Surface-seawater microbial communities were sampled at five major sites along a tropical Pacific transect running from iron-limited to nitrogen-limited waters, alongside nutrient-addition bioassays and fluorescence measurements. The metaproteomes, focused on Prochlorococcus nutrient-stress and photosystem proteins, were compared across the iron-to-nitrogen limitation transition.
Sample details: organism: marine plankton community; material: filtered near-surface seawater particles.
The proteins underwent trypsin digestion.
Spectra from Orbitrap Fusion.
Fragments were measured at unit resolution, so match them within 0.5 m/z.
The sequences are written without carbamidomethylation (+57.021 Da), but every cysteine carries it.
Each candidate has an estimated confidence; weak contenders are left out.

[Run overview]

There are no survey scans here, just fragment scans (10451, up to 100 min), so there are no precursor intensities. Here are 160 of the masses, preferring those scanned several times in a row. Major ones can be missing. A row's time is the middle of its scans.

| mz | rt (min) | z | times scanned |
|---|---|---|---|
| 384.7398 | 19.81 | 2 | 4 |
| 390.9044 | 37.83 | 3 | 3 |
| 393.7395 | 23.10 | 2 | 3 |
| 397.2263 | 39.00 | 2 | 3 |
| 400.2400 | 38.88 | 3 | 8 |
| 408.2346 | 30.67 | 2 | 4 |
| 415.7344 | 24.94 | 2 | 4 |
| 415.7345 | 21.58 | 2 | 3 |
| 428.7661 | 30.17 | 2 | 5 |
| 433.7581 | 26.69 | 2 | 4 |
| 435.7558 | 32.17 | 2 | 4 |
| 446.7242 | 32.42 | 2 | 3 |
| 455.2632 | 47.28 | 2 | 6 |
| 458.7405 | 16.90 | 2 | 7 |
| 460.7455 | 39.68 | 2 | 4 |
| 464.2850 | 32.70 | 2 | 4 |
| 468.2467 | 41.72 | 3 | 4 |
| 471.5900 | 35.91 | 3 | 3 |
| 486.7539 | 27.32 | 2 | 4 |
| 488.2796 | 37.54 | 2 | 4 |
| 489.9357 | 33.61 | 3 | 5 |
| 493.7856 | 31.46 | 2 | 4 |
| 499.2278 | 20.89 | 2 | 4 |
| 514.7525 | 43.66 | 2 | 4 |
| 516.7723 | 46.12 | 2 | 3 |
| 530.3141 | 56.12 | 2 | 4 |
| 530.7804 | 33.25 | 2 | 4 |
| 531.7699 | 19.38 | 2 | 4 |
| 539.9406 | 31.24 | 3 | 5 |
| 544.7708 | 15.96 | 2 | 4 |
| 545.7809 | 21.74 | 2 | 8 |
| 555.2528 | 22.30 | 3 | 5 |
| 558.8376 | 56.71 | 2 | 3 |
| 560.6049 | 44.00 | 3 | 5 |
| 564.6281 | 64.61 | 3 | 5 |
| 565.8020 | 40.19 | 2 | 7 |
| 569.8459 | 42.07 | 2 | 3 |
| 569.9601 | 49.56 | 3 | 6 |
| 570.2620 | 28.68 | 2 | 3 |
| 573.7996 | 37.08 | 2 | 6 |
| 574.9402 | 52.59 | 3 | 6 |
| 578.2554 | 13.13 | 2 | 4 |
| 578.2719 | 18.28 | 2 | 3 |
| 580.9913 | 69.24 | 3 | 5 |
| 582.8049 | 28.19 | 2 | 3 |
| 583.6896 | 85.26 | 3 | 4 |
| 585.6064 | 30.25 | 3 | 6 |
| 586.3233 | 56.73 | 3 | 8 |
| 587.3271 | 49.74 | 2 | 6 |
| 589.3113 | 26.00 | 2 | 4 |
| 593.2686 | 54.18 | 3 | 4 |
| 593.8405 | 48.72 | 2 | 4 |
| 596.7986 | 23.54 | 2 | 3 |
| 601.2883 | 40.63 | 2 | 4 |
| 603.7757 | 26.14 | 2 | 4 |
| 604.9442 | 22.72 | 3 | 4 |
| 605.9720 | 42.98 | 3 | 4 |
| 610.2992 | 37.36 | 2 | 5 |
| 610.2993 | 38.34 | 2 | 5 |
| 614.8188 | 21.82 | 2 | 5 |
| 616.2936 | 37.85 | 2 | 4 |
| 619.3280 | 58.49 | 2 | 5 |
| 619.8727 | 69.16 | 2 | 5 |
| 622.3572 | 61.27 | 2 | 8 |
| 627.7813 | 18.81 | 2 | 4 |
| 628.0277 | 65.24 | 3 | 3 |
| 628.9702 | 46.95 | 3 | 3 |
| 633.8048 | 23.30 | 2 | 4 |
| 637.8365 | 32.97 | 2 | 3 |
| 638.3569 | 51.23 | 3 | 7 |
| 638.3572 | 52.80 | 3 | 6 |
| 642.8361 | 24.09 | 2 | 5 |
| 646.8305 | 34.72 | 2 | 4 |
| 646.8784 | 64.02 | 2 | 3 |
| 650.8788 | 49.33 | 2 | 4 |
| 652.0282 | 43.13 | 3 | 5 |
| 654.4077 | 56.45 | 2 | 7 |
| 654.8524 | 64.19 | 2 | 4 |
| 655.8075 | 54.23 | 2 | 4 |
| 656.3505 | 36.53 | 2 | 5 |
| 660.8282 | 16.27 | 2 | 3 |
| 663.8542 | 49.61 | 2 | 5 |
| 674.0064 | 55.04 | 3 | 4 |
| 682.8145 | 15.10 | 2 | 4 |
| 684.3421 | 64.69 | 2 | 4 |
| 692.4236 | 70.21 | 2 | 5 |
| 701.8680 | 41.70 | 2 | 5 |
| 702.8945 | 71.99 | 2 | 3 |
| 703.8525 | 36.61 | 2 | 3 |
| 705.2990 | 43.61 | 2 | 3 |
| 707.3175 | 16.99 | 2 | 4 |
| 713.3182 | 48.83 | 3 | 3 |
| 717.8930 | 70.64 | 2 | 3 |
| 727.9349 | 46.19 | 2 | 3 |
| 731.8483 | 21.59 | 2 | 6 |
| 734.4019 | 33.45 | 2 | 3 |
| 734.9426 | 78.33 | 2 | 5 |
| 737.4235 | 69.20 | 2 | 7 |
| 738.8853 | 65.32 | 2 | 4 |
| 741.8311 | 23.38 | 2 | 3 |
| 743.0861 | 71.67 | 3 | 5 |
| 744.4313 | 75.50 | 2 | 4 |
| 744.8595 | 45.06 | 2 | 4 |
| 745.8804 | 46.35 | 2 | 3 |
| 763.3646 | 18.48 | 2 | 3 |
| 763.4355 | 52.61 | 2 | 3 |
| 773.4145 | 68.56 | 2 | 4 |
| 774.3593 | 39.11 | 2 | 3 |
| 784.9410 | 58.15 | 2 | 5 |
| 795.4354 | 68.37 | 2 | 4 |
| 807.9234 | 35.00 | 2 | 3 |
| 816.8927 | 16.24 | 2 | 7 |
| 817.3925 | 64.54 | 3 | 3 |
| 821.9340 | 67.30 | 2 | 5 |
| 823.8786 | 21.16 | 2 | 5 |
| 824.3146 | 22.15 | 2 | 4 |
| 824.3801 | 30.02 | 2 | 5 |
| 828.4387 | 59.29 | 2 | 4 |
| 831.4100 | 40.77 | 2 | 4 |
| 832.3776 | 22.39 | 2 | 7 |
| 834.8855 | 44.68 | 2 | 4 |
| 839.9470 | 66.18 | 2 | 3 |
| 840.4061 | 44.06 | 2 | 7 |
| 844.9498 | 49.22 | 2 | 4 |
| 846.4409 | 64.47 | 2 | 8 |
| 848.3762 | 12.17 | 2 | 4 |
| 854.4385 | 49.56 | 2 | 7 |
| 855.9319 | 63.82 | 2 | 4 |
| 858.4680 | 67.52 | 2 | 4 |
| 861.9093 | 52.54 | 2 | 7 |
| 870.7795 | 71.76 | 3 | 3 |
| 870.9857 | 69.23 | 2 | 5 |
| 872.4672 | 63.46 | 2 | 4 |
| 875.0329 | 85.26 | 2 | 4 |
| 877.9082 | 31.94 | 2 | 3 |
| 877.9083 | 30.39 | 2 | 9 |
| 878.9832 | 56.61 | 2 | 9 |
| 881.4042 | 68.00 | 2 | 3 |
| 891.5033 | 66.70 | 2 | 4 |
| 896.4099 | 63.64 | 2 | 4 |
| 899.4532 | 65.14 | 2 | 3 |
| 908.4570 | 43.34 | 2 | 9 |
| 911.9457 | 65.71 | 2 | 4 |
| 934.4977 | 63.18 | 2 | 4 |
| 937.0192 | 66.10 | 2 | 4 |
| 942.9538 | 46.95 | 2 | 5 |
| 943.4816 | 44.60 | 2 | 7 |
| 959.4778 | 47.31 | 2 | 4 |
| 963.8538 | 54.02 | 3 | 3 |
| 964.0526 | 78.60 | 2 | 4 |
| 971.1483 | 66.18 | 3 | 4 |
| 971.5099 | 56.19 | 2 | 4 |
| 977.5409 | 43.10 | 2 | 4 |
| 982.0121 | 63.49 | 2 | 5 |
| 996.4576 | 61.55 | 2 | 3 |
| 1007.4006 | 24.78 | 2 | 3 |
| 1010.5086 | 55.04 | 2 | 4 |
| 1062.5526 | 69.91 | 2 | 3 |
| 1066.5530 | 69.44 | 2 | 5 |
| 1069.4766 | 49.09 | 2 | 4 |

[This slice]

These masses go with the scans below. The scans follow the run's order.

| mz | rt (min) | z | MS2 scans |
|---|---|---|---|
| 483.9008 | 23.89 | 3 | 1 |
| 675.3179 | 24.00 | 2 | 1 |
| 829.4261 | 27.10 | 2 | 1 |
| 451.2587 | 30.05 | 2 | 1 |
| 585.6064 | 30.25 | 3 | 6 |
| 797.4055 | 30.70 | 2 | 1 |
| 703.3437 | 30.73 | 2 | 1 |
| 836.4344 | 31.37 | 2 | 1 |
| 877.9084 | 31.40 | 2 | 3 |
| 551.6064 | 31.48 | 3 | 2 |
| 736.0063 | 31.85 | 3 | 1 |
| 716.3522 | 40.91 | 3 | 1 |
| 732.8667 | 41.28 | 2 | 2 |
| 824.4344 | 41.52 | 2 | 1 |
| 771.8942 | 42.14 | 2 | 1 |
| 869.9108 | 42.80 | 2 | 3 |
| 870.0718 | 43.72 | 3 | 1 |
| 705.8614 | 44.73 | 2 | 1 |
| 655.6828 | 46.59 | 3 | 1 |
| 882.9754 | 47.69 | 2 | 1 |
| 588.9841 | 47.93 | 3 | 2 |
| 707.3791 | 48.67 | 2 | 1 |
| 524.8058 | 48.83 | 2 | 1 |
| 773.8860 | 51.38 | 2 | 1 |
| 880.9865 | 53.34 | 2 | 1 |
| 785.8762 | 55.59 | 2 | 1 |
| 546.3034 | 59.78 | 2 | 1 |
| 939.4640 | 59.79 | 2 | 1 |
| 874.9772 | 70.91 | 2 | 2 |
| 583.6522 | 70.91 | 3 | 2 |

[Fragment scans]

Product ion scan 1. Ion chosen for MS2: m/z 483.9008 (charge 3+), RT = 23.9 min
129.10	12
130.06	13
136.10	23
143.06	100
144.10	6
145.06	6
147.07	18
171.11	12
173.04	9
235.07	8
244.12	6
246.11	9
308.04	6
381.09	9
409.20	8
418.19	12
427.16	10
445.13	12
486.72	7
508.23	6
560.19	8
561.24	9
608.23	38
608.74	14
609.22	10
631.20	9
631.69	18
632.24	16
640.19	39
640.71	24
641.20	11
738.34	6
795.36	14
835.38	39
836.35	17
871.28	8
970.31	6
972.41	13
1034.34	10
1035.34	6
Peak assignments: 129.10 is y1-H2O | 130.06 is y1-NH3 | 136.10 is Y immonium | 143.06 is a2 | 147.07 is y1 | 171.11 is b2 | 246.11 is y2 | 308.04 is b5++ | 409.20 is y3 | 418.19 is y7++ | 427.16 is y10+++ | 486.72 is y8++ | 508.23 is y4 | 560.19 is y9++ | 631.20 is y10-H2O++ | 640.19 is y10++ | 738.34 is y6 | 835.38 is y7 | 836.35 is y7 isotope | 972.41 is y8
Rank 1: GICM(ox)HPTEVYVK - 99%

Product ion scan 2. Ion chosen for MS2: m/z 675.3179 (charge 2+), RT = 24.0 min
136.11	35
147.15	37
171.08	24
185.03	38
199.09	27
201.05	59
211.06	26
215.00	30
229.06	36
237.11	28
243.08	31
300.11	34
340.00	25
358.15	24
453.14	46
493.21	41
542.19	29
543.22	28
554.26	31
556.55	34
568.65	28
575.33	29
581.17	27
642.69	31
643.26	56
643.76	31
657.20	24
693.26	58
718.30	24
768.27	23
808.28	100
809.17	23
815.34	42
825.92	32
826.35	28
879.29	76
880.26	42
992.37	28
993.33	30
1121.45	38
Peak assignments: 147.15 is y1 | 201.05 is a2 | 211.06 is b2-H2O | 229.06 is b2 | 340.00 is b3-H2O | 358.15 is b3 | 453.14 is b4-H2O | 493.21 is y4 | 542.19 is b5 | 657.20 is b6 | 693.26 is y6 | 808.28 is y7 | 809.17 is y7 isotope | 879.29 is y8 | 880.26 is y8 isotope | 992.37 is y9 | 1121.45 is y10
Rank 1: EVELADAEAM(ox)QK - 99%

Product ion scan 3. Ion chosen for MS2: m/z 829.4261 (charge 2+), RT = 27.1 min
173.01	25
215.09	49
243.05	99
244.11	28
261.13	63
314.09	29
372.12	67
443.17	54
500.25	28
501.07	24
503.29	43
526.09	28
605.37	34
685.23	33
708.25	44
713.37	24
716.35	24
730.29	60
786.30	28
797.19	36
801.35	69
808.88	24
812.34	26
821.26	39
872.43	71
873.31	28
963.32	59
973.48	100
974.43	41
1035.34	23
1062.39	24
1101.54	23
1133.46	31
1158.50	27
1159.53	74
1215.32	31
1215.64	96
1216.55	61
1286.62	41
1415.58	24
Peak assignments: 215.09 is a2 | 243.05 is b2 | 261.13 is y2 | 372.12 is b3 | 500.25 is b4 | 685.23 is b7 | 708.25 is y14++ | 713.37 is y6-NH3 | 730.29 is y6 | 786.30 is b8 | 801.35 is y7 | 872.43 is y8 | 873.31 is y8 isotope | 973.48 is y9 | 974.43 is y9 isotope | 1101.54 is y11 | 1158.50 is y12 | 1286.62 is y13 | 1415.58 is y14
Rank 1: LEEQGGATAAQIEVNK - 99%

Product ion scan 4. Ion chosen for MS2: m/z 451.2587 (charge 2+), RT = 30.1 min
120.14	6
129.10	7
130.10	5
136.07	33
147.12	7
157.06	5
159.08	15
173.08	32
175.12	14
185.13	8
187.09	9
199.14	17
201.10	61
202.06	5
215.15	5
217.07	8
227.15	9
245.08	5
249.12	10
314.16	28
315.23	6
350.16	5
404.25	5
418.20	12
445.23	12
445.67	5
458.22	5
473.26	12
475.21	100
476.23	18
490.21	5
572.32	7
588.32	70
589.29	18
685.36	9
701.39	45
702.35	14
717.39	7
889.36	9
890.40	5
Peak assignments: no assignments
Rank 1: no reliable match

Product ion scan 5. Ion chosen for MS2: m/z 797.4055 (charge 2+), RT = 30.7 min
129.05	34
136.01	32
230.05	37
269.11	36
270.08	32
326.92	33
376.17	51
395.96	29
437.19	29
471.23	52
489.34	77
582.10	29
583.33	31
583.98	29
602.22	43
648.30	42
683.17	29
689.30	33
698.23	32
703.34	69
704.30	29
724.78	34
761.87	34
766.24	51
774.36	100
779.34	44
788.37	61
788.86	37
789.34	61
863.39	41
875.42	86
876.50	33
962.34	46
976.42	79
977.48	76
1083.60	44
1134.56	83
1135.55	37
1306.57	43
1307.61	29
Peak assignments: 129.05 is y1-H2O | 376.17 is y3 | 489.34 is y4 | 602.22 is y5 | 689.30 is y14++ | 703.34 is y6 | 704.30 is y6 isotope | 774.36 is y7 | 788.37 is p-H2O++ | 875.42 is y8 | 876.50 is y8 isotope | 976.42 is y9 | 1134.56 is y11 | 1135.55 is y11 isotope | 1306.57 is y13 | 1307.61 is y13 isotope
Rank 1: ESAGDGTTTATILTQK - 99%

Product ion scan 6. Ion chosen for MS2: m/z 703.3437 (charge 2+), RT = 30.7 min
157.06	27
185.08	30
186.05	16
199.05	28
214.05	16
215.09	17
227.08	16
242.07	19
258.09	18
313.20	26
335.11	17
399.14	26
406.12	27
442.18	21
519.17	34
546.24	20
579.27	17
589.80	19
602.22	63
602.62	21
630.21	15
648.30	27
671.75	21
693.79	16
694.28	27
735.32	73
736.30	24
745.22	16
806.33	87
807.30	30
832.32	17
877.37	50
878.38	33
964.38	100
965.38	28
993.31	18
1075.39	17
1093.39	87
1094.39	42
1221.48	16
Peak assignments: 157.06 is a2 or y1-H2O | 185.08 is b2 | 313.20 is b3 | 335.11 is y2 | 406.12 is y3 | 442.18 is b4 | 519.17 is y4 | 602.22 is y11-H2O++ | 630.21 is y5-H2O | 648.30 is y5 | 694.28 is p-H2O++ | 735.32 is y6 | 736.30 is y6 isotope | 806.33 is y7 | 807.30 is y7 isotope | 877.37 is y8 | 878.38 is y8 isotope | 964.38 is y9 | 965.38 is y9 isotope | 1075.39 is y10-H2O | 1093.39 is y10 | 1094.39 is y10 isotope | 1221.48 is y11
Rank 1: ALQESAASELACR - 99%

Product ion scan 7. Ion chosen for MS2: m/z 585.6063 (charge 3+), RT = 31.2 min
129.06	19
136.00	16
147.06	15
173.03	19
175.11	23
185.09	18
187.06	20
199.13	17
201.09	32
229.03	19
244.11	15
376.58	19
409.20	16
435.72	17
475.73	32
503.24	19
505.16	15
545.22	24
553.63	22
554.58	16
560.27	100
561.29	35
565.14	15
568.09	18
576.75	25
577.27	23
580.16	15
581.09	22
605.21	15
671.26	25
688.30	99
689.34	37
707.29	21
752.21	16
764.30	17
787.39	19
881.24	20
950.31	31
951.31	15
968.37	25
Peak assignments: 175.11 is y1 | 475.73 is b9-H2O++ | 503.24 is y4 | 560.27 is y5 | 561.29 is y5 isotope | 577.27 is a6 | 605.21 is b6 | 671.26 is y6-NH3 | 688.30 is y6 | 689.34 is y6 isotope | 752.21 is b7 | 787.39 is y7 | 881.24 is b8 | 950.31 is b9-H2O | 951.31 is b9-H2O isotope | 968.37 is b9
Rank 1: FPSASDM(ox)ESVQGSIQR - 99%

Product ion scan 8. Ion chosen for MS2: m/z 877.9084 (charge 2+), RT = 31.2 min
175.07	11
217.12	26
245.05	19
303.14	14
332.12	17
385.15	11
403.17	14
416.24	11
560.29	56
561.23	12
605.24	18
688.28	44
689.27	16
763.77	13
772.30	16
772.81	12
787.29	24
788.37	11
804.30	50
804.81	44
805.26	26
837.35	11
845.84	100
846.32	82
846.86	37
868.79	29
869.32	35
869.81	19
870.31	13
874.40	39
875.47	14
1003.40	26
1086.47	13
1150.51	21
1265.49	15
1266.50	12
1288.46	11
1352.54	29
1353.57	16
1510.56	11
Same neutral mass as scan 7, at another charge and at about the same time. Shared peaks include that scan's b6, y1, y5, y6 and y7.
Peak assignments: 175.07 is y1 | 217.12 is a2 | 245.05 is b2 | 303.14 is y2 | 332.12 is b3 | 385.15 is b4-H2O | 403.17 is b4 | 416.24 is y3 | 560.29 is y5 | 561.23 is y5 isotope | 605.24 is b6 | 688.28 is y6 | 689.27 is y6 isotope | 787.29 is y7 | 788.37 is y7 isotope | 804.30 is y15++ | 869.32 is p-H2O++ | 874.40 is y8 | 875.47 is y8 isotope | 1003.40 is y9 | 1150.51 is y10 | 1265.49 is y11 | 1266.50 is y11 isotope | 1352.54 is y12 | 1353.57 is y12 isotope | 1510.56 is y14
Rank 1: FPSASDM(ox)ESVQGSIQR - 99%

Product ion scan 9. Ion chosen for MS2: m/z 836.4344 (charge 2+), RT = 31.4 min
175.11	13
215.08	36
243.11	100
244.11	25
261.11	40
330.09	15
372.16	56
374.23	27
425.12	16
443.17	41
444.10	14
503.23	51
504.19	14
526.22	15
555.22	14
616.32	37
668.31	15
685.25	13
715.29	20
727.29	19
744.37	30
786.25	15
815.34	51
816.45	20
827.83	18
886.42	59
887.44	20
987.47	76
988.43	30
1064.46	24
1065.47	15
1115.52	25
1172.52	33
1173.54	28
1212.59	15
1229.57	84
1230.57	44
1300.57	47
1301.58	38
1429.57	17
Against scan 3, this peptide measures about 14.02 Da heavier. Shared peaks include scan 3's b2, b3, b7, b8 and y2. Shifted by that mass: that scan's y6 to 744.37, y7 to 815.34, y8 to 886.42, y9 to 987.47, y11 to 1115.52.
Peak assignments: 215.08 is a2 | 243.11 is b2 | 261.11 is y2 | 372.16 is b3 | 503.23 is y4 | 504.19 is y4 isotope | 616.32 is y5 | 668.31 is b7-NH3 | 685.25 is b7 | 715.29 is y14++ | 727.29 is y6-NH3 | 744.37 is y6 | 786.25 is b8 | 815.34 is y7 | 816.45 is y7 isotope | 886.42 is y8 | 887.44 is y8 isotope | 987.47 is y9 | 988.43 is y9 isotope | 1115.52 is y11 | 1172.52 is y12 | 1173.54 is y12 isotope | 1300.57 is y13 | 1301.58 is y13 isotope | 1429.57 is y14
Rank 1: LEEQGGATAAQIE(me)VNK - 60%

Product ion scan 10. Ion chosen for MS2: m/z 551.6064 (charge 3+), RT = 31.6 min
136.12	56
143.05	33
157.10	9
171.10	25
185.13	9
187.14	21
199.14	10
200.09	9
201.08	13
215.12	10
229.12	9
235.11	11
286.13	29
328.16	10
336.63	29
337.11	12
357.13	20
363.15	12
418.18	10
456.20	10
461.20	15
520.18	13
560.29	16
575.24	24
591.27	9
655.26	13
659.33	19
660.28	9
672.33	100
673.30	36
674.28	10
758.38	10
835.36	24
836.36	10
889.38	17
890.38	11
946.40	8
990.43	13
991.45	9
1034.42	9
Peak assignments: 136.12 is Y immonium | 143.05 is a2 | 157.10 is y1-H2O | 171.10 is b2 | 215.12 is y2-NH3 | 286.13 is b3 | 357.13 is b4 | 418.18 is y8++ | 456.20 is b5 | 461.20 is y5 | 575.24 is y6 | 591.27 is a6 | 655.26 is y7-NH3 | 672.33 is y7 | 673.30 is y7 isotope | 835.36 is y8 | 836.36 is y8 isotope | 946.40 is y9-NH3 | 1034.42 is y10
Rank 1: AVDAVYAQYPNGATGR - 99%

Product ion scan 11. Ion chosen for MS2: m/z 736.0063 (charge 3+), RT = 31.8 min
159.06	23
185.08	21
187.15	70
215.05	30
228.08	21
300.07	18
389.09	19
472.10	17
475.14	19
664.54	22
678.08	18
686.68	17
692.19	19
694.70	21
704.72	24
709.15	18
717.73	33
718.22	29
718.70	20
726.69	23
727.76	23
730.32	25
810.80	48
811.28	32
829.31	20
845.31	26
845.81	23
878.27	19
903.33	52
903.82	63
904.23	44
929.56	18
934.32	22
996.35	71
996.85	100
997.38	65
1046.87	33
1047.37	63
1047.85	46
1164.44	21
Peak assignments: 159.06 is W immonium | 187.15 is a2 | 215.05 is b2 | 389.09 is y10+++ or y6++ | 472.10 is b10++ | 475.14 is y4 | 717.73 is y13++ | 730.32 is p-H2O+++ | 810.80 is y15++ | 829.31 is b9 | 903.82 is y17++ | 996.85 is y19++ | 1047.37 is y20++ | 1164.44 is y10
Rank 1: ITGEGQSVGNVTGDDWDRGDK - 90%

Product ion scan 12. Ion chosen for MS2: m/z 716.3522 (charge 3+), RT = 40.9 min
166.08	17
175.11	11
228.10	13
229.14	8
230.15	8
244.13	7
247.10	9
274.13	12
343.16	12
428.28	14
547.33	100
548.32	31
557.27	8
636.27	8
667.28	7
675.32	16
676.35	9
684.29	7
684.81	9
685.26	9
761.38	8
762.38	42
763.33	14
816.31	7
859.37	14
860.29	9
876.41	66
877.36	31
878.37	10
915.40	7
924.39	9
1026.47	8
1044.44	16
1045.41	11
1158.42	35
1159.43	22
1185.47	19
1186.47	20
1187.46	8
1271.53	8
Peak assignments: 175.11 is y1 | 228.10 is b3 | 274.13 is y4++ | 343.16 is b4 | 428.28 is a5 | 547.33 is y4 | 548.32 is y4 isotope | 557.27 is b6 | 636.27 is b12++ | 667.28 is b7-H2O | 675.32 is y5 | 684.29 is b13-H2O++ | 685.26 is b7 or b13-NH3++ | 762.38 is y6 | 763.33 is y6 isotope | 859.37 is y7-NH3 | 860.29 is y7-NH3 isotope | 876.41 is y7 | 877.36 is y7 isotope | 915.40 is b9 | 1026.47 is b10-H2O | 1044.44 is b10 | 1158.42 is b11 | 1159.43 is b11 isotope | 1271.53 is b12
Rank 1: GGLDLTKDDENINSQPFQR - 99%

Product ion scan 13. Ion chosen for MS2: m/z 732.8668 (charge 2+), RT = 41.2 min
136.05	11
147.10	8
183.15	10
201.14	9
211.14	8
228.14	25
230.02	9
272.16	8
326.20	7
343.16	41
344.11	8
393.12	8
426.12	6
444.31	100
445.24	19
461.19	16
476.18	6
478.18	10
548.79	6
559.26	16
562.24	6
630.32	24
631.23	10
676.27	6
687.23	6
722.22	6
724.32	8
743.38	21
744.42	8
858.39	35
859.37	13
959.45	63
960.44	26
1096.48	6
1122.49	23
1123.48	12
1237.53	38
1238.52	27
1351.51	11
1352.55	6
Peak assignments: 136.05 is Y immonium | 147.10 is y1 | 211.14 is b2-NH3 | 228.14 is b2 | 326.20 is b3-NH3 | 343.16 is b3 | 426.12 is y4-H2O | 444.31 is y4 | 445.24 is y4 isotope | 478.18 is a4 | 559.26 is y5 | 562.24 is y10++ | 630.32 is y6 | 631.23 is y6 isotope | 676.27 is y12++ | 722.22 is b6 | 743.38 is y7 | 744.42 is y7 isotope | 858.39 is y8 | 859.37 is y8 isotope | 959.45 is y9 | 960.44 is y9 isotope | 1122.49 is y10 | 1123.48 is y10 isotope | 1237.53 is y11 | 1238.52 is y11 isotope | 1351.51 is y12 | 1352.55 is y12 isotope
Rank 1: INDYTDLADPSLK - 99%

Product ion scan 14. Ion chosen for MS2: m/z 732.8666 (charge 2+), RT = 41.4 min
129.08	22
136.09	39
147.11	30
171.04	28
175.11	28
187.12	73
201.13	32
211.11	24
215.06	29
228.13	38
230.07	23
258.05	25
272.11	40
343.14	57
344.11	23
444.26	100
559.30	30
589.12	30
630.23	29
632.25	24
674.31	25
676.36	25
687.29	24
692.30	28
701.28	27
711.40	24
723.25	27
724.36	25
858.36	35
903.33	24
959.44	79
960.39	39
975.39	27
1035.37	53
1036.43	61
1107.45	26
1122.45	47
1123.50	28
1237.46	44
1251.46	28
Same precursor as scan 13 and at about the same time. Recurring here: that scan's y4, y5, y6, y8, y9, y10, y11 and y12++.
Peak assignments: 129.08 is y1-H2O | 136.09 is Y immonium | 147.11 is y1 | 211.11 is b2-NH3 | 228.13 is b2 | 343.14 is b3 | 444.26 is y4 | 559.30 is y5 | 589.12 is b5-H2O | 630.23 is y6 | 676.36 is y12++ | 858.36 is y8 | 959.44 is y9 | 960.39 is y9 isotope | 1122.45 is y10 | 1123.50 is y10 isotope | 1237.46 is y11
Rank 1: INDYTDLADPSLK - 99%

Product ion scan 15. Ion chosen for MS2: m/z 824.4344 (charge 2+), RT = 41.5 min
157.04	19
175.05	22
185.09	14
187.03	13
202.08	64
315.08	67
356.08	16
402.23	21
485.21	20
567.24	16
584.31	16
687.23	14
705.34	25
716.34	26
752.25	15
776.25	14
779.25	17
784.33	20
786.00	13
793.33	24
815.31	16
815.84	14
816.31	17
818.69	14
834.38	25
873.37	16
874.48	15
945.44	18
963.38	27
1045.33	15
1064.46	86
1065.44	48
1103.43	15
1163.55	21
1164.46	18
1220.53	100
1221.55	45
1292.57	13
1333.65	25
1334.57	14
Peak assignments: 157.04 is y1-H2O | 175.05 is y1 | 185.09 is b2-NH3 | 202.08 is b2 | 315.08 is b3 | 402.23 is y4 | 485.21 is b5 | 567.24 is b6-NH3 | 584.31 is b6 | 705.34 is y7 | 815.31 is p-H2O++ | 834.38 is y8 | 945.44 is y9-H2O | 963.38 is y9 | 1064.46 is y10 | 1065.44 is y10 isotope | 1163.55 is y11 | 1164.46 is y11 isotope | 1220.53 is y12 | 1221.55 is y12 isotope | 1333.65 is y13 | 1334.57 is y13 isotope
Rank 1: SNIIGVTEETTTGVAR - 99%

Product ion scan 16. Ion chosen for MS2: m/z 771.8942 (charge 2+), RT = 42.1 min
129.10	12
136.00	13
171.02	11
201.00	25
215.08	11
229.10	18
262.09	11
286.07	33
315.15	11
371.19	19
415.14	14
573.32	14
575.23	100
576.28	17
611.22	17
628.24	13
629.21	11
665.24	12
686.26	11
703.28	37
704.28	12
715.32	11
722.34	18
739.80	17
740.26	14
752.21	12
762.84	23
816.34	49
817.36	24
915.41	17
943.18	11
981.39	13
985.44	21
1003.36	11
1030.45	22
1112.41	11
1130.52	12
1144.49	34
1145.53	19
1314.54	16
Peak assignments: 201.00 is a2 | 229.10 is b2 | 262.09 is y2 | 286.07 is b3 | 371.19 is a4 | 575.23 is y5 | 576.28 is y5 isotope | 611.22 is b6-NH3 | 628.24 is b6 | 686.26 is y6-NH3 | 703.28 is y6 | 704.28 is y6 isotope | 722.34 is y13++ | 762.84 is p-H2O++ | 816.34 is y7 | 817.36 is y7 isotope | 915.41 is y8 | 1030.45 is y9 | 1144.49 is y10 | 1145.53 is y10 isotope | 1314.54 is y12
Rank 1: VEGLNDVLQPSESR - 99%

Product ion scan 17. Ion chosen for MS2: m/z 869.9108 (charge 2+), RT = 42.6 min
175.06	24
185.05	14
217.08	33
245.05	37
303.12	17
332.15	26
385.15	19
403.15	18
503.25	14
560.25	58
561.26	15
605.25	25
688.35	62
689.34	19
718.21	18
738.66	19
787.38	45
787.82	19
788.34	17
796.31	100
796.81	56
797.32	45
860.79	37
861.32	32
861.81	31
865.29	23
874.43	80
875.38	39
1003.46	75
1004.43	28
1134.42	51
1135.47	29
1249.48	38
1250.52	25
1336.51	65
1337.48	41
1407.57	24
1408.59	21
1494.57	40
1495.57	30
Compared with scan 7, the neutral mass is about 15.99 Da lighter. Recurring here: that scan's b6, y1, y4, y5, y6 and y7. Moved by the same mass: scan 7's b8 to 865.29.
Peak assignments: 175.06 is y1 | 217.08 is a2 | 245.05 is b2 | 303.12 is y2 | 332.15 is b3 | 385.15 is b4-H2O | 403.15 is b4 | 503.25 is y4 | 560.25 is y5 | 561.26 is y5 isotope | 605.25 is b6 | 688.35 is y6 | 689.34 is y6 isotope | 718.21 is b7-H2O | 787.38 is y7 | 787.82 is y15-H2O++ or y15-NH3++ | 796.31 is y15++ | 860.79 is p-H2O++ | 865.29 is b8 | 874.43 is y8 | 875.38 is y8 isotope | 1003.46 is y9 | 1004.43 is y9 isotope | 1134.42 is y10 | 1135.47 is y10 isotope | 1249.48 is y11 | 1250.52 is y11 isotope | 1336.51 is y12 | 1337.48 is y12 isotope | 1407.57 is y13 | 1408.59 is y13 isotope | 1494.57 is y14 | 1495.57 is y14 isotope
Rank 1: FPSASDMESVQGSIQR - 99%

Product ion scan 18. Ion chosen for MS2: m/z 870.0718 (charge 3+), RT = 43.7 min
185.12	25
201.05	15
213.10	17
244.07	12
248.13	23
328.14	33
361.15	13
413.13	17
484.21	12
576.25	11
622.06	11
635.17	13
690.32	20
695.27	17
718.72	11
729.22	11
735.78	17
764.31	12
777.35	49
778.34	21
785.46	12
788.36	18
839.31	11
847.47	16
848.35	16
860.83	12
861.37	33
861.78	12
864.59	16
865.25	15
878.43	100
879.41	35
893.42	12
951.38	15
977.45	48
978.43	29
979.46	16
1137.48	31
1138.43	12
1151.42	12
Peak assignments: 185.12 is a2 | 213.10 is b2 | 248.13 is y2 | 328.14 is b3 | 361.15 is y3 | 484.21 is a5 | 576.25 is y6 | 635.17 is b12++ | 690.32 is y7 | 777.35 is y8 | 778.34 is y8 isotope | 788.36 is b7 | 861.37 is y9-NH3 | 878.43 is y9 | 879.41 is y9 isotope | 951.38 is b8 | 977.45 is y10 | 978.43 is y10 isotope | 1137.48 is y11 | 1138.43 is y11 isotope
Rank 1: LVDIAM(ox)EYGM(ox)GGTTCVTSNASGITK - 99%

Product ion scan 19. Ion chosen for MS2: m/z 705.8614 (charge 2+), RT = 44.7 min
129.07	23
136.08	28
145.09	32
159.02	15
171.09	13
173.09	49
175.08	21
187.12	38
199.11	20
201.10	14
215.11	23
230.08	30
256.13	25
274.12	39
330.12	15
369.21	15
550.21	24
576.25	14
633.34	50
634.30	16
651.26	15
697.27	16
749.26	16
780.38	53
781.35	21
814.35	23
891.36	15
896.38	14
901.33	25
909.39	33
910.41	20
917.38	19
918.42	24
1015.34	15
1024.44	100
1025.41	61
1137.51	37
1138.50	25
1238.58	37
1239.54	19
Peak assignments: 129.07 is y1-H2O | 145.09 is a2 | 173.09 is b2 | 230.08 is y2-H2O | 256.13 is b3-H2O | 274.12 is b3 | 369.21 is b4-H2O | 576.25 is y5 | 633.34 is y6 | 634.30 is y6 isotope | 780.38 is y7 | 781.35 is y7 isotope | 891.36 is y8-H2O | 909.39 is y8 | 910.41 is y8 isotope | 918.42 is b9-H2O | 1024.44 is y9 | 1025.41 is y9 isotope | 1137.51 is y10 | 1138.50 is y10 isotope | 1238.58 is y11 | 1239.54 is y11 isotope
Rank 1: TATLDEFGTNLTK - 99%

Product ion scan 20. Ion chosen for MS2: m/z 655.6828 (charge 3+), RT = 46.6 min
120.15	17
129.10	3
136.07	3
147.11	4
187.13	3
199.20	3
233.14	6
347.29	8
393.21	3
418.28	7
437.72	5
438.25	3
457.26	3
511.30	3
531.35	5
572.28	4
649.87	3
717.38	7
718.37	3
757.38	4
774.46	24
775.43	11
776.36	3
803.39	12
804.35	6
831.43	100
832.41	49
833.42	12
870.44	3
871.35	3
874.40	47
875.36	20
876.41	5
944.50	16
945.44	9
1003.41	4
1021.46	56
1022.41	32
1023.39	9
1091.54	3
Peak assignments: 120.15 is F immonium | 129.10 is y1-H2O | 147.11 is y1 | 347.29 is y3 | 418.28 is y4 | 437.72 is b10++ | 457.26 is b5 | 511.30 is b11++ | 531.35 is y5 | 572.28 is b6 | 649.87 is p-H2O+++ | 717.38 is y7 | 757.38 is y8-NH3 | 774.46 is y8 | 803.39 is b9 | 804.35 is b9 isotope | 831.43 is y9 | 832.41 is y9 isotope | 874.40 is b10 | 875.36 is b10 isotope | 944.50 is y10 | 945.44 is y10 isotope | 1003.41 is b11-H2O | 1021.46 is b11 | 1022.41 is b11 isotope | 1091.54 is y11
Rank 1: KAVSADSSGAFIGGGELASLK - 99%

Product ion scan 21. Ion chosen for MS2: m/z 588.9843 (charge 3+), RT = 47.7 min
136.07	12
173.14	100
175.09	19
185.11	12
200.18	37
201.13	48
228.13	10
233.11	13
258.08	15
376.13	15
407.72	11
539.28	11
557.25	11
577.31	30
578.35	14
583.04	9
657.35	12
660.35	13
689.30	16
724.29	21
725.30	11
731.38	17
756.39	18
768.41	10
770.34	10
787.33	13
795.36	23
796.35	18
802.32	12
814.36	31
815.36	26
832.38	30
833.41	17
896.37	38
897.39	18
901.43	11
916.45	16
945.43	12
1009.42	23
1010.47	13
Peak assignments: 173.14 is a2 | 175.09 is y1 | 201.13 is b2 | 258.08 is b3 | 577.31 is y5 | 578.35 is y5 isotope | 583.04 is p-H2O+++ | 657.35 is b7 | 724.29 is y6 | 725.30 is y6 isotope | 756.39 is b8 | 795.36 is y7 | 832.38 is y16++ | 896.37 is y8 | 897.39 is y8 isotope | 1009.42 is y9 | 1010.47 is y9 isotope
Rank 1: TVGLATNVLTAM(ox)GM(ox)VVR - 99%

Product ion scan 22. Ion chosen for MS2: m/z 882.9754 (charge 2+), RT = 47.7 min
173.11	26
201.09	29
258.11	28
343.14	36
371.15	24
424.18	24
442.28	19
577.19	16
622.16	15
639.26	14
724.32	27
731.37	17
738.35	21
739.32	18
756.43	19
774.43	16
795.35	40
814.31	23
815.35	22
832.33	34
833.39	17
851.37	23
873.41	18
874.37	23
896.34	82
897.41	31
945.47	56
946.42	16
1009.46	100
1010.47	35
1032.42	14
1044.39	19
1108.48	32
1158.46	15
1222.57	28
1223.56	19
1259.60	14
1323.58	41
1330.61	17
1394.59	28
The same neutral mass as scan 21, at another charge and at about the same time. Recurring here: that scan's b3, b8, y5, y6, y7, y8, y9 and y16++.
Peak assignments: 173.11 is a2 | 201.09 is b2 | 258.11 is b3 | 343.14 is a4 | 371.15 is b4 | 424.18 is b5-H2O | 442.28 is b5 | 577.19 is y5 | 639.26 is b7-H2O | 724.32 is y6 | 738.35 is b8-H2O | 756.43 is b8 | 795.35 is y7 | 832.33 is y16++ | 851.37 is b9-H2O | 896.34 is y8 | 897.41 is y8 isotope | 1009.46 is y9 | 1010.47 is y9 isotope | 1108.48 is y10 | 1222.57 is y11 | 1223.56 is y11 isotope | 1323.58 is y12 | 1394.59 is y13
Rank 1: TVGLATNVLTAM(ox)GM(ox)VVR - 99%

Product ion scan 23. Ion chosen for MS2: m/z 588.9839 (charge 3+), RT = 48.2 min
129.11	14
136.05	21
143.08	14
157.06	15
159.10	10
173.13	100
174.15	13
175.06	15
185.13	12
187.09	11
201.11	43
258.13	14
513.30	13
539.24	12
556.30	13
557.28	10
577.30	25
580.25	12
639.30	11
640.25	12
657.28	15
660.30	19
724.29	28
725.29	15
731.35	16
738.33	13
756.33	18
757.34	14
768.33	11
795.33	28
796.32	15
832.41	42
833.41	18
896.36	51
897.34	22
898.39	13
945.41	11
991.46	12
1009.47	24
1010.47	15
Same precursor as scan 21. The peaks in common include that scan's b8, y1, y5, y6, y7, y8, y9 and y16++.
Peak assignments: 157.06 is y1-H2O | 173.13 is a2 | 175.06 is y1 | 187.09 is y3++ | 201.11 is b2 | 258.13 is b3 | 577.30 is y5 | 639.30 is b7-H2O | 640.25 is b7-NH3 | 657.28 is b7 | 724.29 is y6 | 725.29 is y6 isotope | 738.33 is b8-H2O | 756.33 is b8 | 795.33 is y7 | 796.32 is y7 isotope | 832.41 is y16++ | 896.36 is y8 | 897.34 is y8 isotope | 991.46 is y9-H2O | 1009.47 is y9 | 1010.47 is y9 isotope
Rank 1: TVGLATNVLTAM(ox)GM(ox)VVR - 99%

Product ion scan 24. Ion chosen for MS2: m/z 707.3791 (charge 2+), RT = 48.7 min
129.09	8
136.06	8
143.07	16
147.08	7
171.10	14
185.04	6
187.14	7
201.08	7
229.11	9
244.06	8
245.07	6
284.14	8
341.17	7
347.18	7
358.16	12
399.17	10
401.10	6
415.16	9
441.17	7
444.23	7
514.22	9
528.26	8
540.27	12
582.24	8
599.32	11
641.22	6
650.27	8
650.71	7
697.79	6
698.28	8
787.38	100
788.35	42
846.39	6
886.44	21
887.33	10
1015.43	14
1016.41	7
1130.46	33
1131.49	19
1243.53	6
Peak assignments: 129.09 is y1-H2O | 143.07 is a2 | 147.08 is y1 | 171.10 is b2 | 284.14 is b3 | 347.18 is y3 | 399.17 is b4 | 444.23 is y4-H2O | 528.26 is b5 | 599.32 is a6 | 698.28 is p-H2O++ | 787.38 is y7 | 788.35 is y7 isotope | 886.44 is y8 | 887.33 is y8 isotope | 1015.43 is y9 | 1016.41 is y9 isotope | 1130.46 is y10 | 1131.49 is y10 isotope | 1243.53 is y11
Rank 1: GLIDEVPVEDVTK - 99%

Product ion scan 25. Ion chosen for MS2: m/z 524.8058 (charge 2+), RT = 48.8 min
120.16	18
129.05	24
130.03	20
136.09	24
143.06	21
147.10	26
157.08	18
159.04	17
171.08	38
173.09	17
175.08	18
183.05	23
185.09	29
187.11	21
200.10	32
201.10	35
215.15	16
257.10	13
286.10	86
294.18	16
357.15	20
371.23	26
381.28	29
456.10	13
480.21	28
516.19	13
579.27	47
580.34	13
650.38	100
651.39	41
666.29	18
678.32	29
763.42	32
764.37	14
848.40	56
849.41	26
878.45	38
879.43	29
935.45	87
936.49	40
Peak assignments: 120.16 is F immonium | 129.05 is y1-H2O | 143.06 is a2 | 147.10 is y1 | 171.08 is b2 | 286.10 is b3 | 294.18 is y2 | 371.23 is a4 | 381.28 is y3 or b4-H2O | 480.21 is y4 | 579.27 is y5 | 580.34 is y5 isotope | 650.38 is y6 | 651.39 is y6 isotope | 763.42 is y7 | 764.37 is y7 isotope | 878.45 is y8 | 935.45 is y9 | 936.49 is y9 isotope
Rank 1: LGDIAVVSFK - 99%

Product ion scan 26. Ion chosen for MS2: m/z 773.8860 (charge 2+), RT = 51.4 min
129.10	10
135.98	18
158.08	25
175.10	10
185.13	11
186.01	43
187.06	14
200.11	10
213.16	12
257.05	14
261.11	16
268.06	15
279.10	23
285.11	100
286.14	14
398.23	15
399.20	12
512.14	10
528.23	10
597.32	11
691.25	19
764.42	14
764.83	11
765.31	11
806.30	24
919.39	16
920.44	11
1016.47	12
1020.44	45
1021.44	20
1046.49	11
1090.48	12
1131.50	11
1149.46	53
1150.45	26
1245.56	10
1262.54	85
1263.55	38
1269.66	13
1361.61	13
Peak assignments: 129.10 is y1-H2O | 158.08 is a2 | 186.01 is b2 | 257.05 is a3 | 261.11 is y2 | 268.06 is b3-NH3 | 285.11 is b3 | 398.23 is b4 | 691.25 is y6 | 764.83 is p-H2O++ | 806.30 is y7 | 919.39 is y8 | 920.44 is y8 isotope | 1020.44 is y9 | 1021.44 is y9 isotope | 1131.50 is y10-H2O | 1149.46 is y10 | 1150.45 is y10 isotope | 1245.56 is y11-NH3 | 1262.54 is y11 | 1263.55 is y11 isotope | 1361.61 is y12
Rank 1: NAVIETIDSDLDNK - 99%

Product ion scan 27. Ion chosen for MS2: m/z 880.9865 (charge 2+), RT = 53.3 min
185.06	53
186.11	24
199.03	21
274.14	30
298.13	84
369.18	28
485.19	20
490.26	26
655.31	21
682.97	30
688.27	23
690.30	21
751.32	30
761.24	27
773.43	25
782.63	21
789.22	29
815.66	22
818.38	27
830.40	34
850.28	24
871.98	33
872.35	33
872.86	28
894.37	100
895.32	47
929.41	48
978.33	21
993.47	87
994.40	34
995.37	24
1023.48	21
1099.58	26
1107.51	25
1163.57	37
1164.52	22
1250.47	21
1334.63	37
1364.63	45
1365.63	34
Peak assignments: 185.06 is b2 | 274.14 is y2 | 298.13 is b3 | 369.18 is a4 | 490.26 is y4 | 655.31 is b7 | 682.97 is y13++ | 690.30 is y6 | 751.32 is b8-NH3 | 789.22 is y15++ | 872.35 is p-H2O++ | 894.37 is y8 | 895.32 is y8 isotope | 993.47 is y9 | 994.40 is y9 isotope | 1163.57 is y11 | 1164.52 is y11 isotope | 1250.47 is y12 | 1364.63 is y13 | 1365.63 is y13 isotope
Rank 1: IALVNSGIVGM(ox)TVSEVR - 99%

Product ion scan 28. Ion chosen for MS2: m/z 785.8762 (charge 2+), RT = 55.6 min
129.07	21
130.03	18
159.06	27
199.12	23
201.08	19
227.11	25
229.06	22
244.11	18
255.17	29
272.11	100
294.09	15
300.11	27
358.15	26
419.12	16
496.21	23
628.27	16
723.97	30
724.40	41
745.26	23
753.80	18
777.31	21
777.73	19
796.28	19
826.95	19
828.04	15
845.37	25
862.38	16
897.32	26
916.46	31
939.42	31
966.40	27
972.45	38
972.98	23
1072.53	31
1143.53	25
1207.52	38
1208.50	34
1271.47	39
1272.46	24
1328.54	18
Peak assignments: 129.07 is y1-H2O | 272.11 is a2 | 294.09 is y2 | 300.11 is b2 | 496.21 is y4 | 796.28 is y6 | 897.32 is y7 | 1271.47 is y11 | 1272.46 is y11 isotope
Rank 1: WLGGM(ox)LTNWTTM(ox)K - 90%

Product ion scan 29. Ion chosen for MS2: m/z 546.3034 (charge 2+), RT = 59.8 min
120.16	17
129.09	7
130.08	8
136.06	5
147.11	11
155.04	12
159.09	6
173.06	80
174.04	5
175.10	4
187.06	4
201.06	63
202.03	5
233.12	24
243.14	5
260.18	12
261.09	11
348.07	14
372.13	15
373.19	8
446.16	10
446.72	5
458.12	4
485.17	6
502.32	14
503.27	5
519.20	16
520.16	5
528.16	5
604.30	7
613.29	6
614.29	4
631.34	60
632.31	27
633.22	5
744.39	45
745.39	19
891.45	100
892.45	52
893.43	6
Peak assignments: 120.16 is F immonium | 129.09 is y1-H2O | 130.08 is y1-NH3 | 147.11 is y1 | 173.06 is a2 | 201.06 is b2 | 243.14 is y2-NH3 | 260.18 is y2 | 348.07 is b3 | 446.16 is y7++ | 485.17 is y4-NH3 | 502.32 is y4 | 503.27 is y4 isotope | 613.29 is y5-H2O | 631.34 is y5 | 632.31 is y5 isotope | 744.39 is y6 | 745.39 is y6 isotope | 891.45 is y7 | 892.45 is y7 isotope
Rank 1: AEFIEEILK - 99%

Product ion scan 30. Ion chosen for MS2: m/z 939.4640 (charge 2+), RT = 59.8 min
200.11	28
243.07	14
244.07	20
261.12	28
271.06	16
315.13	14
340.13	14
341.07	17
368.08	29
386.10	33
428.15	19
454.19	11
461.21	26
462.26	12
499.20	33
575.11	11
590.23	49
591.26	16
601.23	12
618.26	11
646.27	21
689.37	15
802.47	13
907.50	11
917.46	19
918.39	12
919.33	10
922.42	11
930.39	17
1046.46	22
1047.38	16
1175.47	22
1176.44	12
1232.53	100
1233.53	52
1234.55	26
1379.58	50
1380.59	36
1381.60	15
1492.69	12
Peak assignments: 200.11 is b3 | 243.07 is a4 or y2-H2O | 244.07 is y2-NH3 | 261.12 is y2 | 271.06 is b4 | 368.08 is b5-H2O | 386.10 is b5 | 461.21 is y4 | 499.20 is b6 | 590.23 is y5 | 591.26 is y5 isotope | 618.26 is a7 | 646.27 is b7 | 689.37 is y6 | 802.47 is y7 | 917.46 is y8 | 918.39 is y8 isotope | 930.39 is p-H2O++ | 1046.46 is y9 | 1047.38 is y9 isotope | 1175.47 is y10 | 1176.44 is y10 isotope | 1232.53 is y11 | 1233.53 is y11 isotope | 1379.58 is y12 | 1380.59 is y12 isotope | 1492.69 is y13
Rank 1: AAGADLFGEEDLVESINK - 99%

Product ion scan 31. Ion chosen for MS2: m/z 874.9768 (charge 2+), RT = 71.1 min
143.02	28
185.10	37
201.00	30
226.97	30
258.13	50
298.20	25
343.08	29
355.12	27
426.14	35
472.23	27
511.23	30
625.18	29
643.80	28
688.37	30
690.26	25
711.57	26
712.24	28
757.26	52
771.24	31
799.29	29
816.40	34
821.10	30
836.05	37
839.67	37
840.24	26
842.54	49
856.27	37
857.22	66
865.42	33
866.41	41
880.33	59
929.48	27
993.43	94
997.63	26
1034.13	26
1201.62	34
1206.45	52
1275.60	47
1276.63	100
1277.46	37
Compared with scan 23, the neutral mass is about 15.99 Da lighter. Recurring here: scan 23's b2 and b3. Shifted by that mass: scan 23's y8 to 880.33, y9 to 993.43.
Peak assignments: 201.00 is b2 | 258.13 is b3 | 343.08 is a4 | 355.12 is y3-H2O | 690.26 is y6-H2O | 880.33 is y8 | 993.43 is y9 | 1206.45 is y11
Rank 1: TVGLATNVLTAM(ox)GMVVR - 60%; TVGLATNVLTAMGM(ox)VVR - 30%
Same sequence; the site is what is uncertain.

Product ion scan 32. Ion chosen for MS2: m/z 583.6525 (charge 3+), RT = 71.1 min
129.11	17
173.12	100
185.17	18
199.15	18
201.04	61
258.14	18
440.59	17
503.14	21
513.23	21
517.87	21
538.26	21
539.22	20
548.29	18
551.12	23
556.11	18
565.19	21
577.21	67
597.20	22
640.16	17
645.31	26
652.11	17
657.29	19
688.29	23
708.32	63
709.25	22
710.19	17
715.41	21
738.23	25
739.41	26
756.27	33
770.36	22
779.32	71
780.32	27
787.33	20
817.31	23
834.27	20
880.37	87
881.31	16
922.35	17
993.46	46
Against scan 23, the neutral mass is about 15.99 Da lighter. Recurring here: scan 23's b2, b3, b7, b8 and y5. Moved by the same mass: that scan's y6 to 708.32, y7 to 779.32, y8 to 880.37, y9 to 993.46.
Peak assignments: 173.12 is a2 | 201.04 is b2 | 258.14 is b3 | 440.59 is y8++ | 577.21 is y5 | 645.31 is y12-H2O++ | 657.29 is b7 | 708.32 is y6 | 709.25 is y6 isotope | 756.27 is b8 | 779.32 is y7 | 780.32 is y7 isotope | 880.37 is y8 | 881.31 is y8 isotope | 993.46 is y9
Rank 1: TVGLATNVLTAMGM(ox)VVR - 98%

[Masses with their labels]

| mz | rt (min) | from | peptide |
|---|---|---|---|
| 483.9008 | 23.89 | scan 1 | GICM(ox)HPTEVYVK |
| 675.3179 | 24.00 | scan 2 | EVELADAEAM(ox)QK |
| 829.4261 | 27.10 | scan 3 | LEEQGGATAAQIEVNK |
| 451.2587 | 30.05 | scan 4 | unknown |
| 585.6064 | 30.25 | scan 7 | FPSASDM(ox)ESVQGSIQR |
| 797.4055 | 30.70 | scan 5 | ESAGDGTTTATILTQK |
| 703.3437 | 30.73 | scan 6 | ALQESAASELACR |
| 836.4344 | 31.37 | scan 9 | LEEQGGATAAQIE(me)VNK (uncertain) |
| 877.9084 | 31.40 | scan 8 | FPSASDM(ox)ESVQGSIQR |
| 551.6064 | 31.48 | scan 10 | AVDAVYAQYPNGATGR |
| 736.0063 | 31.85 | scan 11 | ITGEGQSVGNVTGDDWDRGDK |
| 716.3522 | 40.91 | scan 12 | GGLDLTKDDENINSQPFQR |
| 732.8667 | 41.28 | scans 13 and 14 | INDYTDLADPSLK |
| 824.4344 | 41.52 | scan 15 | SNIIGVTEETTTGVAR |
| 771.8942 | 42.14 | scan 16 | VEGLNDVLQPSESR |
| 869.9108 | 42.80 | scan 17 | FPSASDMESVQGSIQR |
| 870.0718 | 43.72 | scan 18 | LVDIAM(ox)EYGM(ox)GGTTCVTSNASGITK |
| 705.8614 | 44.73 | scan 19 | TATLDEFGTNLTK |
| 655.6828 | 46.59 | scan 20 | KAVSADSSGAFIGGGELASLK |
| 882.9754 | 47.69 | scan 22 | TVGLATNVLTAM(ox)GM(ox)VVR |
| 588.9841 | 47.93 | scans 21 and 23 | TVGLATNVLTAM(ox)GM(ox)VVR |
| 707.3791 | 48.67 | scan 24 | GLIDEVPVEDVTK |
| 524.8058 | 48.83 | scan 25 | LGDIAVVSFK |
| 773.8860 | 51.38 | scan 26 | NAVIETIDSDLDNK |
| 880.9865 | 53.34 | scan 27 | IALVNSGIVGM(ox)TVSEVR |
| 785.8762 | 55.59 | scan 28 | WLGGM(ox)LTNWTTM(ox)K |
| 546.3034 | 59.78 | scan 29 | AEFIEEILK |
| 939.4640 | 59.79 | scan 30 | AAGADLFGEEDLVESINK |
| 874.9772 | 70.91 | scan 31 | TVGLATNVLTAM(ox)GMVVR (site uncertain) |
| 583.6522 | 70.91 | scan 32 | TVGLATNVLTAMGM(ox)VVR |